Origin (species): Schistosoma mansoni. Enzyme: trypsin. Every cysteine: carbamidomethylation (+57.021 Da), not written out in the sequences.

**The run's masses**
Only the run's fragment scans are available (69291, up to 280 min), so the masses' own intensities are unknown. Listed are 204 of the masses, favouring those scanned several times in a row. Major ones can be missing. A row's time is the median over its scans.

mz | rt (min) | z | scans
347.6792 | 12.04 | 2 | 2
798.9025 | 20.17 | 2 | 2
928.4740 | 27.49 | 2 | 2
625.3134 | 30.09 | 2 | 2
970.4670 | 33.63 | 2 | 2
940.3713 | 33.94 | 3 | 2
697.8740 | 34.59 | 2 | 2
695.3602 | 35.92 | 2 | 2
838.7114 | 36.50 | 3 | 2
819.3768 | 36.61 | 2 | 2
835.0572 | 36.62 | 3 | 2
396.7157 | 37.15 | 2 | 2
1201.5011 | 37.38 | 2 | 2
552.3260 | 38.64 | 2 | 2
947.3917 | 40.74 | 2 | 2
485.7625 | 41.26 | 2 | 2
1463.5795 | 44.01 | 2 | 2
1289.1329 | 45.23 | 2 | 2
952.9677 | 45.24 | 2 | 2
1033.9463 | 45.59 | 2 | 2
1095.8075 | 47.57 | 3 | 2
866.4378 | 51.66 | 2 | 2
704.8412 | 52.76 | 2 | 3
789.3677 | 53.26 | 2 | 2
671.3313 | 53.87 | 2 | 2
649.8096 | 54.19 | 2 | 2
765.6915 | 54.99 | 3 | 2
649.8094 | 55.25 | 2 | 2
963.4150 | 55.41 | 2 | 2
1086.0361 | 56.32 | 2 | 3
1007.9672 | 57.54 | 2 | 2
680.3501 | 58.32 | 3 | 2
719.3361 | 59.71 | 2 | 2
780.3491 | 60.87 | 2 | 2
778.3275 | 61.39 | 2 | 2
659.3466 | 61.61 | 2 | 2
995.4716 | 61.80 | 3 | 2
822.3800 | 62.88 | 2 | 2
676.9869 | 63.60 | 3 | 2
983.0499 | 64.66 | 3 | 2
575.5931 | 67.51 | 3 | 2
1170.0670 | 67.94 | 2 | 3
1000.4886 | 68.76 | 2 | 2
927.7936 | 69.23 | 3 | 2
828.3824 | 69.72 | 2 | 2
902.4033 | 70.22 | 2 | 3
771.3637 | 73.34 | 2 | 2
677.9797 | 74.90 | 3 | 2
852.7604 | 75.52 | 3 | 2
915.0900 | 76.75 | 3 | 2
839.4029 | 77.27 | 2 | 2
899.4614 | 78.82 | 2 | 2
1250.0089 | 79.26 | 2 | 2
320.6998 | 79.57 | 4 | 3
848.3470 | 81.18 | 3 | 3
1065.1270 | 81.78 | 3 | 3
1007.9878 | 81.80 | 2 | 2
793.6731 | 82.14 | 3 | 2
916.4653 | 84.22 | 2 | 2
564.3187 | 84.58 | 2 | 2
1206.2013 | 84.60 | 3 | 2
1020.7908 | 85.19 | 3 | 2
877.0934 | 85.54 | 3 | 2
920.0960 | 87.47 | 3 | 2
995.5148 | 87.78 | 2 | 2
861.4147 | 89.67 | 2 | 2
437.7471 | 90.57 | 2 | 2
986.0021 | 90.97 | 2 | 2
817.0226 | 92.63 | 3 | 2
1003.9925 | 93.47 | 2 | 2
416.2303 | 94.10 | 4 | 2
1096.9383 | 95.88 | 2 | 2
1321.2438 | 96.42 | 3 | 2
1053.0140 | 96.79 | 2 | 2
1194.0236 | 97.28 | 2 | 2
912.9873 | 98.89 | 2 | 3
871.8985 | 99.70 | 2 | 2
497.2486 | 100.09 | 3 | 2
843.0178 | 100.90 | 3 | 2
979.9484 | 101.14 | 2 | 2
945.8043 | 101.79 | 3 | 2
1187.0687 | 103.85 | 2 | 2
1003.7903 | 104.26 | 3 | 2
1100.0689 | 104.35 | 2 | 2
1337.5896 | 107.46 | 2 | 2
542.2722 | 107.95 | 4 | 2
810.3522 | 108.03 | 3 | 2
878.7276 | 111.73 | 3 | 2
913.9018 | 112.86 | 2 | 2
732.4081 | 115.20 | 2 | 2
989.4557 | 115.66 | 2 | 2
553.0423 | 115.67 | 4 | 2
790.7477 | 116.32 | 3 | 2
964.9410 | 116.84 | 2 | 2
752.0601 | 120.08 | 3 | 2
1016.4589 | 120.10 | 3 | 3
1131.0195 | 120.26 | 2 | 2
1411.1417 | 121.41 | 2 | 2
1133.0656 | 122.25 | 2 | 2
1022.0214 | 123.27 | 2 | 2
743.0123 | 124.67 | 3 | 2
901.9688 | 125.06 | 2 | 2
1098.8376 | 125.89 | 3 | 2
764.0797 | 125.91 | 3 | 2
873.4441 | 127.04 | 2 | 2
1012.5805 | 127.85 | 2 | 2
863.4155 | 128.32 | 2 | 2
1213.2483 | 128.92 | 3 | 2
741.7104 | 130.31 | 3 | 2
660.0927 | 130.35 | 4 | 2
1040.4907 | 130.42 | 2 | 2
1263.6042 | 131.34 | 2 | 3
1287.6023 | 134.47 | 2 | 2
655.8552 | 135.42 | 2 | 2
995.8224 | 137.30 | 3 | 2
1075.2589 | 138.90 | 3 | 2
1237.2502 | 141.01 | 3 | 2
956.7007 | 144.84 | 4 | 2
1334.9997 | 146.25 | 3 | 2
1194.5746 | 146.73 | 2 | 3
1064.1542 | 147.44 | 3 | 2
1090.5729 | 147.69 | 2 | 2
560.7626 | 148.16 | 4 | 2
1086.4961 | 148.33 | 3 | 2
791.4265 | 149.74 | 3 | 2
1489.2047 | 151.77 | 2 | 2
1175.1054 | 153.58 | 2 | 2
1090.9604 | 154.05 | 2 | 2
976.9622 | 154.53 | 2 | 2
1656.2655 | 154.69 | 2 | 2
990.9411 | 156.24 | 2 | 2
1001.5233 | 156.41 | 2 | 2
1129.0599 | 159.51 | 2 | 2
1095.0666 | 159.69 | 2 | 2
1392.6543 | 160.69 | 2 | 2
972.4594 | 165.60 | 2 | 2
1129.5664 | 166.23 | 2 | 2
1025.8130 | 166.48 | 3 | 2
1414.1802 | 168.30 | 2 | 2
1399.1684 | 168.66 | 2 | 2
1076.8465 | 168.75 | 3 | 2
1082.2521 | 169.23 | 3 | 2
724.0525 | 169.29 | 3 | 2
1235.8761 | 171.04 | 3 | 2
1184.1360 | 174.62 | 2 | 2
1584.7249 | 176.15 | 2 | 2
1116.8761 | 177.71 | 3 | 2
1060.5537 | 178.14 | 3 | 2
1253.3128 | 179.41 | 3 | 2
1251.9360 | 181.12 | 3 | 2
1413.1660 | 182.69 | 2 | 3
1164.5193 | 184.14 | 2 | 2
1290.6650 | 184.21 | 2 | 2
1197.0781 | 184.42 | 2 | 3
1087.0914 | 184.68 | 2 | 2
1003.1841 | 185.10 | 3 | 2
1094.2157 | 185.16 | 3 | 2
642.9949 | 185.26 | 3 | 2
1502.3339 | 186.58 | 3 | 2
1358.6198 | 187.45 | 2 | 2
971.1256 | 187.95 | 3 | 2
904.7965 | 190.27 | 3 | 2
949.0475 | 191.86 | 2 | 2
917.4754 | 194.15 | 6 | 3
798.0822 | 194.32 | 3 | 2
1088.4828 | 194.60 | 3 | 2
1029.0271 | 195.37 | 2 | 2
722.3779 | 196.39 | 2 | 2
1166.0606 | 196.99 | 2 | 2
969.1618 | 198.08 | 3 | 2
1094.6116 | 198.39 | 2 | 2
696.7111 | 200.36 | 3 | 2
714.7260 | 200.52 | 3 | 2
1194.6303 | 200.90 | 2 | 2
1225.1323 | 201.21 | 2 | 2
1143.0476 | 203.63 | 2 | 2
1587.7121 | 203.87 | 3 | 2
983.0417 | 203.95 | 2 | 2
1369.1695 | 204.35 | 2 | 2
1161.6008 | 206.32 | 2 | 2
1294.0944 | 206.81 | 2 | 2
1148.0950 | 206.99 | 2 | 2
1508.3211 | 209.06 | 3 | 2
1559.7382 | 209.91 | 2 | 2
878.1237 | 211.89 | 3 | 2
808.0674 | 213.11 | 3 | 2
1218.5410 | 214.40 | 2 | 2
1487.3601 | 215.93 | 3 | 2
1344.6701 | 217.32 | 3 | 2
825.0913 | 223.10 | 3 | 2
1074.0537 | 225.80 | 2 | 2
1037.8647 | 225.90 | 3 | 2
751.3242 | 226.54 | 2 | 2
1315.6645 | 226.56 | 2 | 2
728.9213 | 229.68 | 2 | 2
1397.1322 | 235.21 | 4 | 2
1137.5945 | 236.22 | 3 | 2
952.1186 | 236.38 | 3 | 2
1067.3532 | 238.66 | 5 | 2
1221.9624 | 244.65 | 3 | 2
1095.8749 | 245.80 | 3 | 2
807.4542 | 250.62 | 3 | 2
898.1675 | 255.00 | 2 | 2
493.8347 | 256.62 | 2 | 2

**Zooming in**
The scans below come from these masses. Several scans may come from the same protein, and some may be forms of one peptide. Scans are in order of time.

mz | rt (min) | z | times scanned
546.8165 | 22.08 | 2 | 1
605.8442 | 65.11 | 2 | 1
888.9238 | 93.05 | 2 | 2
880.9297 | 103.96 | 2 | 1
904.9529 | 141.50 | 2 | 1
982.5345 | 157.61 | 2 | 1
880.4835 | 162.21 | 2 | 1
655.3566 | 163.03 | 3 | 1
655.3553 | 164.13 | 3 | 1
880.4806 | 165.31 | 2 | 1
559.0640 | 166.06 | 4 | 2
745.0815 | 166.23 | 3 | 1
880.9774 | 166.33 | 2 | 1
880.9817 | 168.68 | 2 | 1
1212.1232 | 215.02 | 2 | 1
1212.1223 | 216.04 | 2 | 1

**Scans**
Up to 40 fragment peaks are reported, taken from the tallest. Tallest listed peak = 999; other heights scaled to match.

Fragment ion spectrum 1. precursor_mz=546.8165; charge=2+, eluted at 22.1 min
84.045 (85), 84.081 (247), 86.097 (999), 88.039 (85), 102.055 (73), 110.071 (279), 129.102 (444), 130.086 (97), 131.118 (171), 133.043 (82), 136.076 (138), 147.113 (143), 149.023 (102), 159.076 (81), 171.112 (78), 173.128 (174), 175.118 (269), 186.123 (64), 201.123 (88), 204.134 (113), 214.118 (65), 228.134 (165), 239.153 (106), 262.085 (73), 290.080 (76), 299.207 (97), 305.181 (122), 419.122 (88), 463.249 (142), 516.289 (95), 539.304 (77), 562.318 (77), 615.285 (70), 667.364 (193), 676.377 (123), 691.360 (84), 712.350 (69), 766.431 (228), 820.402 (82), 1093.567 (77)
Peaks accounted for: 84.045 [imm(Q-NH3)] | 86.097 [imm(L/I)] | 110.071 [imm(H)] | 171.112 [b2] | 175.118 [y1] | 214.118 [int. GGV] | 228.134 [b3] | 539.304 [y4] | 667.364 [y5] | 766.431 [y6]
Best hit: LGGVVQQHVR 99%

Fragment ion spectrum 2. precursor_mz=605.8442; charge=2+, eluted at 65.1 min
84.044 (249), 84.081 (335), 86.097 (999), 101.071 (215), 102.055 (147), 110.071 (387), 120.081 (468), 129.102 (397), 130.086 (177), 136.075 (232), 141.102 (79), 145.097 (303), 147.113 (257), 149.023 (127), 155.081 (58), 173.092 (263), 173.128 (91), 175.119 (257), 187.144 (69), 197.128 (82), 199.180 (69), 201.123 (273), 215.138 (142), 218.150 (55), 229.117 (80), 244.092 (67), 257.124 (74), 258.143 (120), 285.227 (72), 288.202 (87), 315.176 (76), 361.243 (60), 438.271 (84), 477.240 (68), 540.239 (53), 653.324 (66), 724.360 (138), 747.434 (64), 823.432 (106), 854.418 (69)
Peaks accounted for: 84.044 [imm(Q-NH3)] | 84.081 [imm(K-NH3)] | 86.097 [imm(L/I)] | 101.071 [imm(Q)] | 110.071 [imm(H)] | 129.102 [y1-H2O] | 130.086 [y1-NH3] | 147.113 [y1] | 201.123 [a2] | 229.117 [b2] | 258.143 [y2-NH3] | 540.239 [b5] | 653.324 [b6] | 724.360 [b7] | 823.432 [b8]
Best hit: DLSSHLAVIQK 99%

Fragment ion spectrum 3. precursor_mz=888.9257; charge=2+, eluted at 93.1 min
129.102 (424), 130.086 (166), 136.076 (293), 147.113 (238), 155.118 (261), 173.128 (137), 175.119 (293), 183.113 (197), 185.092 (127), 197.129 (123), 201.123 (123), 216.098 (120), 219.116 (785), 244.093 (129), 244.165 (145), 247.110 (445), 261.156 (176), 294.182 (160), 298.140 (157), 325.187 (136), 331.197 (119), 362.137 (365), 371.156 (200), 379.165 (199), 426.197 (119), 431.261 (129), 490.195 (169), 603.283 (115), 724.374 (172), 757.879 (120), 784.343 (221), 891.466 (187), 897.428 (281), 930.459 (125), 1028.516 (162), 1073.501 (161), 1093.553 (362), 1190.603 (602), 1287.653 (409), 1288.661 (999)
Peaks accounted for: 129.102 [y1-H2O] | 130.086 [y1-NH3] | 147.113 [y1] | 173.128 [int. IS-CO] | 183.113 [b2-CH4SO] | 197.129 [int. PV] | 201.123 [int. IS] | 216.098 [int. DQ-CO] | 219.116 [a2] | 244.093 [int. DQ] | 247.110 [b2] | 261.156 [y2] | 294.182 [int. PPV] | 298.140 [b3-CH4SO] | 362.137 [b3] | 426.197 [b4-CH4SO] | 490.195 [b4] | 784.343 [y7] | 897.428 [y8] | 1093.553 [y10] | 1190.603 [y11] | 1287.653 [y12]
Best hit: M[Oxidation]VDQPPPVISSFSDNK 99%

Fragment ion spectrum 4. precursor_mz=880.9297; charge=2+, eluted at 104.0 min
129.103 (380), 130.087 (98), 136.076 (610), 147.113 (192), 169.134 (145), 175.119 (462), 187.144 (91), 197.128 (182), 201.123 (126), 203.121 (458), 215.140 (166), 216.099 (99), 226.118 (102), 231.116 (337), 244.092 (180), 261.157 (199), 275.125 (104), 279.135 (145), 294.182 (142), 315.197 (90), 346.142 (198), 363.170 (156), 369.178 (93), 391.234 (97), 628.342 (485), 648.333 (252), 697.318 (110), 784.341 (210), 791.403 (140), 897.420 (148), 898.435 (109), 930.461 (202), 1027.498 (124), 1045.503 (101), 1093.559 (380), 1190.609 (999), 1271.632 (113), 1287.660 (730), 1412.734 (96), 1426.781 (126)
Against scan 3, this peptide measures about 15.99 Da lighter. Shared peaks include that scan's y1, y2, y7, y8, y10, y11 and y12. Moved by the same mass: scan 3's b2 to 231.116, b3 to 346.142.
Peaks accounted for: 129.103 [y1-H2O] | 130.087 [y1-NH3] | 147.113 [y1] | 169.134 [int. PV-CO] | 197.128 [int. PV] | 201.123 [int. IS] | 203.121 [a2] | 216.099 [int. DQ-CO] | 226.118 [int. QP] | 231.116 [b2] | 244.092 [int. DQ] | 261.157 [y2] | 294.182 [int. PPV] | 346.142 [b3] | 391.234 [int. PPPV] | 697.318 [y6] | 784.341 [y7] | 897.420 [y8] | 1093.559 [y10] | 1190.609 [y11] | 1287.660 [y12]
Best hit: MVDQPPPVISSFSDNK 99%

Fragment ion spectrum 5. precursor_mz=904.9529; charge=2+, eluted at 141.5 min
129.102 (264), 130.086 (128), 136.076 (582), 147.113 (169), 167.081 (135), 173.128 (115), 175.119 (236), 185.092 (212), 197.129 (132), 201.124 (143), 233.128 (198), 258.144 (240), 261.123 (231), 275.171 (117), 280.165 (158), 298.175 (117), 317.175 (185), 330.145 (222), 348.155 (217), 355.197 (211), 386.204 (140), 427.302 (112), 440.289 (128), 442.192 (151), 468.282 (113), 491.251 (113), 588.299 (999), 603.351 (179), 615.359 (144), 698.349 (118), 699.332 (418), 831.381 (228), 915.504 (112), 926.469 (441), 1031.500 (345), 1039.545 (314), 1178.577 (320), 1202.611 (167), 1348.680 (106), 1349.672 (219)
Peaks accounted for: 129.102 [y1-H2O] | 130.086 [y1-NH3] | 136.076 [imm(Y)] | 147.113 [y1] | 167.081 [int. PS-H2O] | 173.128 [int. SL-CO] | 185.092 [int. PS] | 201.124 [int. SL] | 233.128 [a2] | 258.144 [y2-NH3] | 261.123 [b2] | 275.171 [y2] | 280.165 [int. PSL-H2O] | 298.175 [int. PSL] | 330.145 [b3-H2O] | 348.155 [b3] | 355.197 [int. PSLG] | 386.204 [y3-H2O] | 442.192 [int. QPSE] | 468.282 [int. PSLGI] | 491.251 [y4] | 588.299 [y5] | 698.349 [y6-H2O] | 699.332 [y6-NH3] | 831.381 [y7] | 1031.500 [y9] | 1178.577 [y10] | 1348.680 [y12]
Best hit: YPSLGIFSIDQPSEQK 99%

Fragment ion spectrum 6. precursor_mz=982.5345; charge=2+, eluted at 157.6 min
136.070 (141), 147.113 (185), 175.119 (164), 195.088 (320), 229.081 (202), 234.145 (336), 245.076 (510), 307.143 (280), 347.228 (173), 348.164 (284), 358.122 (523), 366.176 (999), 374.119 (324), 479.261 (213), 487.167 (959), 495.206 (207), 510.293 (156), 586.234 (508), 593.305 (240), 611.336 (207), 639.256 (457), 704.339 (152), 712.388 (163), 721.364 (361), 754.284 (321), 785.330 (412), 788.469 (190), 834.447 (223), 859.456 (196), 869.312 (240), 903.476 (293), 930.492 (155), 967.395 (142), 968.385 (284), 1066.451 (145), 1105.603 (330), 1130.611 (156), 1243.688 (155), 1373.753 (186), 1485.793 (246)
Peaks accounted for: 147.113 [y1] | 234.145 [y2] | 347.228 [y3] | 348.164 [b3-H2O] | 366.176 [b3] | 479.261 [b4] | 510.293 [y4] | 593.305 [b5] | 611.336 [y5] | 704.339 [b6-NH3] | 712.388 [y6] | 721.364 [b6] | 834.447 [b7] | 859.456 [y7] | 903.476 [b8-H2O] | 930.492 [y8] | 1105.603 [b10] | 1130.611 [y10] | 1243.688 [y11] | 1485.793 [y13]
Best hit: LDHLNQISLAFTTYLSK 90%

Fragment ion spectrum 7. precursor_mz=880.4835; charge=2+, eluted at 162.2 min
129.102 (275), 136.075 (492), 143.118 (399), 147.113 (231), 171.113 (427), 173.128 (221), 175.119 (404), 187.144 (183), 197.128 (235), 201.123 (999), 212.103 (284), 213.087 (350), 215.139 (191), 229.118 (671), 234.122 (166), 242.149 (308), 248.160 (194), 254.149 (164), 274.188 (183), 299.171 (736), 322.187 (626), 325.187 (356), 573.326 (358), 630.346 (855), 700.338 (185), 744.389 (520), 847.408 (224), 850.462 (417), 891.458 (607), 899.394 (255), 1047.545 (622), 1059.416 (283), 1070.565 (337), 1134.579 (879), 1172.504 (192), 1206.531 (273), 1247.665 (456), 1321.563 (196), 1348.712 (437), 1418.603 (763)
Peaks accounted for: 129.102 [y1-H2O] | 143.118 [a2] | 147.113 [y1] | 171.113 [b2] | 173.128 [int. LS-CO] | 187.144 [int. LT-CO] | 197.128 [int. LT-H2O] | 201.123 [int. LS] | 213.087 [int. PD] | 215.139 [int. LT] | 229.118 [int. DL] | 242.149 [int. LQ] | 248.160 [y2] | 299.171 [b3] | 573.326 [y5] | 630.346 [y6] | 744.389 [y7] | 891.458 [y8] | 1047.545 [y10] | 1134.579 [y11] | 1247.665 [y12] | 1348.712 [y13]
Best hit: GLQLTLSGVFNGPDLTK 99%

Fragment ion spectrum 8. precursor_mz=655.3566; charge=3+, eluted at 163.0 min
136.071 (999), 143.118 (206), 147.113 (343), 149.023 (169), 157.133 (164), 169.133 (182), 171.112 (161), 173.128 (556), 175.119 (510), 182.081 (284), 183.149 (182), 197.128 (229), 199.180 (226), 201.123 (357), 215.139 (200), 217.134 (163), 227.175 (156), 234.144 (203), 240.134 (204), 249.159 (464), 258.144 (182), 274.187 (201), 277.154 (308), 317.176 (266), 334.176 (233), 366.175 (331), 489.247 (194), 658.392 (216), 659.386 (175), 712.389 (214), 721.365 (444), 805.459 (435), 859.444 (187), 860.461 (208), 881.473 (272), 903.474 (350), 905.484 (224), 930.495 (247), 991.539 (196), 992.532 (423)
The same neutral mass as scan 6, at another charge, but 5 min later. Recurring here: scan 6's b3, b6, y1, y2, y6, y7 and y8.
Peaks accounted for: 147.113 [y1] | 201.123 [a2] | 234.144 [y2] | 240.134 [b4++] | 366.175 [b3] | 712.389 [y6] | 721.365 [b6] | 859.444 [y7] | 903.474 [b8-H2O] | 930.495 [y8]
Best hit: LDHLNQISLAFTTYLSK 99%

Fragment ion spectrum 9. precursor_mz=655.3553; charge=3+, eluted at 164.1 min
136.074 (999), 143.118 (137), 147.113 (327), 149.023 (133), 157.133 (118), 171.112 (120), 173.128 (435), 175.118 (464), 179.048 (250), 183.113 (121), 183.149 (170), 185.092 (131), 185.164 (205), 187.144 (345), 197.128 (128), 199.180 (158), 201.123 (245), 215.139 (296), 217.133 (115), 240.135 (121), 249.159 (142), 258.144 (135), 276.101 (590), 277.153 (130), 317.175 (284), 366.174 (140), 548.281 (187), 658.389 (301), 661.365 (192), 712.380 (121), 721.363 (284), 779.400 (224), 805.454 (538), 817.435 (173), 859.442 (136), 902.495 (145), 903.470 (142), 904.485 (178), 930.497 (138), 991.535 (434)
Same precursor as scan 8. Recurring here: that scan's b3, b4++, b6, y1, y6, y7 and y8.
Peaks accounted for: 136.074 [imm(Y)] | 147.113 [y1] | 201.123 [a2] | 240.135 [b4++] | 366.174 [b3] | 712.380 [y6] | 721.363 [b6] | 817.435 [b7-NH3] | 859.442 [y7] | 903.470 [b8-H2O] | 930.497 [y8]
Best hit: LDHLNQISLAFTTYLSK 90%

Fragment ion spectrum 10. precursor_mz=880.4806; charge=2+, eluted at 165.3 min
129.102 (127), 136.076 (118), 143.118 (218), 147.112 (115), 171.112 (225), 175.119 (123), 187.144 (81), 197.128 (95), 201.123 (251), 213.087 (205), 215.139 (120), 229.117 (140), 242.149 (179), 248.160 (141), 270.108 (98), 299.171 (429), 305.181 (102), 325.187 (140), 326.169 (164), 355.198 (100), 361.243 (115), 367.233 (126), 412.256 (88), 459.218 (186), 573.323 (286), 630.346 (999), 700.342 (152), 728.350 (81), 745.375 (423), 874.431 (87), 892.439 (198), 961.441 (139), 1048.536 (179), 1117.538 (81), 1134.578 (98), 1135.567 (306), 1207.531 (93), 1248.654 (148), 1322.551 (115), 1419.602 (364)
Same precursor as scan 7, but 3 min later. Shared peaks include that scan's b2, b3, y1, y2, y5, y6 and y11.
Peaks accounted for: 129.102 [y1-H2O] | 143.118 [a2] | 147.112 [y1] | 171.112 [b2] | 248.160 [y2] | 270.108 [int. GPD] | 299.171 [b3] | 326.169 [int. PDL] | 361.243 [y3] | 412.256 [b4] | 573.323 [y5] | 630.346 [y6] | 874.431 [y8-NH3] | 1134.578 [y11]
Best hit: GLQLTLSGVFNGPDLTK 99%

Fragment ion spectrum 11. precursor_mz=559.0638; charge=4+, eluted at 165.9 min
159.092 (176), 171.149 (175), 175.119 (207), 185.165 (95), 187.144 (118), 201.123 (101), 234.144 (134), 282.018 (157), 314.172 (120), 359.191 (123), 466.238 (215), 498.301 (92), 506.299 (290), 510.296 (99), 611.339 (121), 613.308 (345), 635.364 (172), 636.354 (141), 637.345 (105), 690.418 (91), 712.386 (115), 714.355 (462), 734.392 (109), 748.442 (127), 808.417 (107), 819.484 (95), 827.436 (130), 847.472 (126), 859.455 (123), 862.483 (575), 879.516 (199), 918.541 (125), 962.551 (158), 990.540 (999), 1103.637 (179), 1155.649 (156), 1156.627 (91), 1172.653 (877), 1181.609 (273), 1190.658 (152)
Compared with scan 6, the neutral mass is about 269.17 Da heavier. The peaks in common include that scan's y2, y4, y5, y6 and y7. Moved by the same mass: that scan's b4 to 748.442 (b6 here), b5 to 862.483 (b7 here), b6 to 990.540 (b8 here), b7 to 1103.637 (b9 here).
Peaks accounted for: 201.123 [int. IS] | 234.144 [y2] | 498.301 [b4] | 510.296 [y4] | 611.339 [y5] | 635.364 [b5] | 712.386 [y6] | 734.392 [y13-H2O++] | 748.442 [b6] | 859.455 [y7] | 862.483 [b7] | 962.551 [a8] | 990.540 [b8] | 1103.637 [b9] | 1172.653 [b10-H2O] | 1190.658 [b10]
Best hit: LRLDHLNQISLAFTTYLSK 99%

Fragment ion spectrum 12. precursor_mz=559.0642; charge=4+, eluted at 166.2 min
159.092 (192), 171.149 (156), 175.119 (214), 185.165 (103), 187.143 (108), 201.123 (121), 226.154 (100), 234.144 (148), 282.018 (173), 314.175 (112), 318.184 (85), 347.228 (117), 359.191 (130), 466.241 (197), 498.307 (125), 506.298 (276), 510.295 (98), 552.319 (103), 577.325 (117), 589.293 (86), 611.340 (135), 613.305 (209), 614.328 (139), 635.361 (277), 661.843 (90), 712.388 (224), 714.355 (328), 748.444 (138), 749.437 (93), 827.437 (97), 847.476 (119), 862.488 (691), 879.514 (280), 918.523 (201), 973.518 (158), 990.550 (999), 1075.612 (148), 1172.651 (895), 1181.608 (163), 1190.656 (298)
The same precursor as scan 11 and at about the same time. The peaks in common include that scan's b6, b7, b8, b10, y2, y4, y5 and y6.
Peaks accounted for: 201.123 [int. IS] | 234.144 [y2] | 318.184 [b5++] | 347.228 [y3] | 498.307 [b4] | 510.295 [y4] | 552.319 [b9++] | 611.340 [y5] | 635.361 [b5] | 712.388 [y6] | 748.444 [b6] | 862.488 [b7] | 973.518 [b8-NH3] | 990.550 [b8] | 1172.651 [b10-H2O] | 1190.656 [b10]
Best hit: LRLDHLNQISLAFTTYLSK 99%
Apparently also in the isolation window: IPGPKPWALTFSFGR, 3+, precursor 558.64. Ions: 175.119 [y1] | 466.241 [y4] | 613.305 [y5] | 714.355 [y6] | 827.437 [y7] | 847.476 [b8] | 1181.608 [y10]

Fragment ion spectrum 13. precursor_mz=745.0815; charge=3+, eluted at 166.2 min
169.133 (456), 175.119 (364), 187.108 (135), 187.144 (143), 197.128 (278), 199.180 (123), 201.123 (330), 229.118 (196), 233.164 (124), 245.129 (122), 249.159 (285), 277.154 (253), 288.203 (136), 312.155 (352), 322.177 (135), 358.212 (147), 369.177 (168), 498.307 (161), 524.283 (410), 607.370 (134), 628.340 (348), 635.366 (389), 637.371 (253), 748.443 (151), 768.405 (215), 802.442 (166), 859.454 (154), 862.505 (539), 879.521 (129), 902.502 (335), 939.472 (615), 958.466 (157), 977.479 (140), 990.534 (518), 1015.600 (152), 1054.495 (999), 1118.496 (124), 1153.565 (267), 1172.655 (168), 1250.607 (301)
The same neutral mass as scan 11, at another charge and at about the same time. Recurring here: scan 11's b4, b5, b6, b8 and y7.
Peaks accounted for: 498.307 [b4] | 607.370 [a5] | 635.366 [b5] | 748.443 [b6] | 859.454 [y7] | 862.505 [b7] | 990.534 [b8] | 1172.655 [b10-H2O]
Best hit: LRLDHLNQISLAFTTYLSK 90%

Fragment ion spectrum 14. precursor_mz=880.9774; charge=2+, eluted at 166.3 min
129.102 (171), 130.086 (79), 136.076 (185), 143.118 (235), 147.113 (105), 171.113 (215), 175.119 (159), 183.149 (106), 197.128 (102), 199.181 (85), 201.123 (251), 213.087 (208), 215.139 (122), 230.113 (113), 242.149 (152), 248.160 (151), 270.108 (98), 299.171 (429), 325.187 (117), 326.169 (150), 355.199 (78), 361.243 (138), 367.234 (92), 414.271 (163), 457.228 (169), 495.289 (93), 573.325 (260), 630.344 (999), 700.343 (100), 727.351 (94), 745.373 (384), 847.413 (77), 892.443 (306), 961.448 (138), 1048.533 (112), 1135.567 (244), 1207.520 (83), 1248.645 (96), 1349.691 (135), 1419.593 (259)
Compared with scan 7, the neutral mass is about 0.99 Da heavier. Shared peaks include scan 7's b2, b3, y1, y2, y5 and y6. Moved by the same mass: scan 7's y7 to 745.373, y8 to 892.443, y10 to 1048.533, y11 to 1135.567, y12 to 1248.645.
Peaks accounted for: 129.102 [y1-H2O] | 130.086 [y1-NH3] | 143.118 [a2] | 147.113 [y1] | 171.113 [b2] | 197.128 [int. LT-H2O] | 201.123 [int. LS] | 213.087 [int. PD] | 215.139 [int. LT] | 242.149 [int. LQ] | 248.160 [y2] | 270.108 [int. N[Deamidated]GP] | 299.171 [b3] | 326.169 [int. PDL] | 361.243 [y3] | 495.289 [b5-H2O] | 573.325 [y5] | 630.344 [y6] | 727.351 [y7-H2O] | 745.373 [y7] | 892.443 [y8] | 1048.533 [y10] | 1135.567 [y11] | 1248.645 [y12] | 1349.691 [y13]
Best hit: GLQLTLSGVFN[Deamidated]GPDLTK 99%

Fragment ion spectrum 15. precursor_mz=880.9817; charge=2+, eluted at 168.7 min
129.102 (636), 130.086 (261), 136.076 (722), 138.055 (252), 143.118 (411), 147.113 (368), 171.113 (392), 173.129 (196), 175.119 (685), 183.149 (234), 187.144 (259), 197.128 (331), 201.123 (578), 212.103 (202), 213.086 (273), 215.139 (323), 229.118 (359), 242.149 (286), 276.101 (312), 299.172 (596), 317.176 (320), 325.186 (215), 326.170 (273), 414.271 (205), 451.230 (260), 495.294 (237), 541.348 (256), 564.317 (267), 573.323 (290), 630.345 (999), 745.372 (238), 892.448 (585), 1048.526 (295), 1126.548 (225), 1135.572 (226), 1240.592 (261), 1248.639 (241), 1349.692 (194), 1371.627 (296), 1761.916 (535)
Same precursor as scan 14, but 2 min later. Shared peaks include scan 14's y5, y6, y7, y8, y10, y11, y12 and y13.
Peaks accounted for: 129.102 [y1-H2O] | 130.086 [y1-NH3] | 143.118 [a2] | 147.113 [y1] | 171.113 [b2] | 299.172 [b3] | 326.170 [int. PDL] | 495.294 [b5-H2O] | 573.323 [y5] | 630.345 [y6] | 745.372 [y7] | 892.448 [y8] | 1048.526 [y10] | 1135.572 [y11] | 1248.639 [y12] | 1349.692 [y13]
Best hit: GLQLTLSGVFN[Deamidated]GPDLTK 99%

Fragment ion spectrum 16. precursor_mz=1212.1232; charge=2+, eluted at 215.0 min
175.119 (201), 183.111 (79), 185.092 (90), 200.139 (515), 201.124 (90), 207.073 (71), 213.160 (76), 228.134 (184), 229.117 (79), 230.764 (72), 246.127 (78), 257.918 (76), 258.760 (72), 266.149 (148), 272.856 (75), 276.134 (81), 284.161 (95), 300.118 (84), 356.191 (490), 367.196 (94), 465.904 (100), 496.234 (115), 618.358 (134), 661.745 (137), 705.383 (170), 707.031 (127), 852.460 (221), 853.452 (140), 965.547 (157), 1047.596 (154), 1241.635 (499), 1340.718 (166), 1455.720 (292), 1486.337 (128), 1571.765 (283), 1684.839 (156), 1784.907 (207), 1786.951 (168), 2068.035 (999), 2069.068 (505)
Peaks accounted for: 175.119 [y1] | 183.111 [int. VT-H2O] | 185.092 [int. PS] | 200.139 [a2] | 201.124 [int. VT] | 228.134 [b2] | 229.117 [int. LD] | 266.149 [int. PSV-H2O] | 284.161 [int. PSV] | 356.191 [b3] | 618.358 [y6] | 705.383 [y7] | 852.460 [y8] | 965.547 [y9] | 1241.635 [y11] | 1340.718 [y12] | 1455.720 [y13] | 1571.765 [b14] | 1784.907 [y16] | 2068.035 [y19]
Best hit: NLQPSVTLDDVFELFSSVGSLR 99%

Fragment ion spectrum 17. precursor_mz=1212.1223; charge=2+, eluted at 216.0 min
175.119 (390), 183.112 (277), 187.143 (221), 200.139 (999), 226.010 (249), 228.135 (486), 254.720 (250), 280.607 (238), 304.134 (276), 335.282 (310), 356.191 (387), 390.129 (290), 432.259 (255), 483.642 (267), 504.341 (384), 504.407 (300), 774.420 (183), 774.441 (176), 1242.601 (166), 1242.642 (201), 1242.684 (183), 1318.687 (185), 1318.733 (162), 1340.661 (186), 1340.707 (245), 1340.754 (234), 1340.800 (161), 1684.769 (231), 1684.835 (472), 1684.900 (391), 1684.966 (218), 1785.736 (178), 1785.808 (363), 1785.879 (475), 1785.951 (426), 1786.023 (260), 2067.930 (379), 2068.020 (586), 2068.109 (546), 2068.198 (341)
The same precursor as scan 16. Shared peaks include that scan's b2, b3, y1, y12 and y19.
Peaks accounted for: 175.119 [y1] | 200.139 [a2] | 228.135 [b2] | 356.191 [b3] | 432.259 [y4] | 1340.707 [y12] | 2068.020 [y19]
Best hit: NLQPSVTLDDVFELFSSVGSLR 60%; else something else 40%

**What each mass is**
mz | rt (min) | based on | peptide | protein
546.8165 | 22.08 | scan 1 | LGGVVQQHVR | Syntaxin-12, putative (G4LZ54)
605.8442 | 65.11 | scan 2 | DLSSHLAVIQK | Syntaxin-12, putative (G4LZ54)
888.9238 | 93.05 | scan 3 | M[Oxidation]VDQPPPVISSFSDNK | Proteolipid protein (A0A3Q0KHN5)
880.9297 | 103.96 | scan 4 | MVDQPPPVISSFSDNK | Proteolipid protein (A0A3Q0KHN5)
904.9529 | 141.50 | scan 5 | YPSLGIFSIDQPSEQK | Syntaxin-12, putative (G4LZ54)
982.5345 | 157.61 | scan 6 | LDHLNQISLAFTTYLSK | Voltage-dependent anion-selective channel protein 1 (G4VN15)
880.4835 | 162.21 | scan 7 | GLQLTLSGVFNGPDLTK | Voltage-dependent anion-selective channel protein 1 (G4VN15)
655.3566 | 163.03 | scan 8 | LDHLNQISLAFTTYLSK | Voltage-dependent anion-selective channel protein 1 (G4VN15)
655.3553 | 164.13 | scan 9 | LDHLNQISLAFTTYLSK | Voltage-dependent anion-selective channel protein 1 (G4VN15)
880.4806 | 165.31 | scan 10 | GLQLTLSGVFNGPDLTK | Voltage-dependent anion-selective channel protein 1 (G4VN15)
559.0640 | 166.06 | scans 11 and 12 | LRLDHLNQISLAFTTYLSK | Voltage-dependent anion-selective channel protein 1 (G4VN15)
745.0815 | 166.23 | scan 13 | LRLDHLNQISLAFTTYLSK | Voltage-dependent anion-selective channel protein 1 (G4VN15)
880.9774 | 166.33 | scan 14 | GLQLTLSGVFN[Deamidated]GPDLTK | Voltage-dependent anion-selective channel protein 1 (G4VN15)
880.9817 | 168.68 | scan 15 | GLQLTLSGVFN[Deamidated]GPDLTK | Voltage-dependent anion-selective channel protein 1 (G4VN15)
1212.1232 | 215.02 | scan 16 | NLQPSVTLDDVFELFSSVGSLR | Putative rna and export factor binding protein (A0A3Q0KGX3)
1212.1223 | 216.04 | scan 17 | NLQPSVTLDDVFELFSSVGSLR (uncertain) | Putative rna and export factor binding protein (A0A3Q0KGX3), if the peptide is right

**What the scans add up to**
- Scans 1, 2 and 5: 3 peptides of Syntaxin-12, putative (G4LZ54). These scans cover residues 57-67, 99-108 and 122-137 of its 240 residues.
- Scans 6, 7, 8, 9, 10, 11, 12, 13, 14 and 15: 3 peptides of Voltage-dependent anion-selective channel protein 1 (G4VN15). These scans cover residues 236-271 of its 280 residues.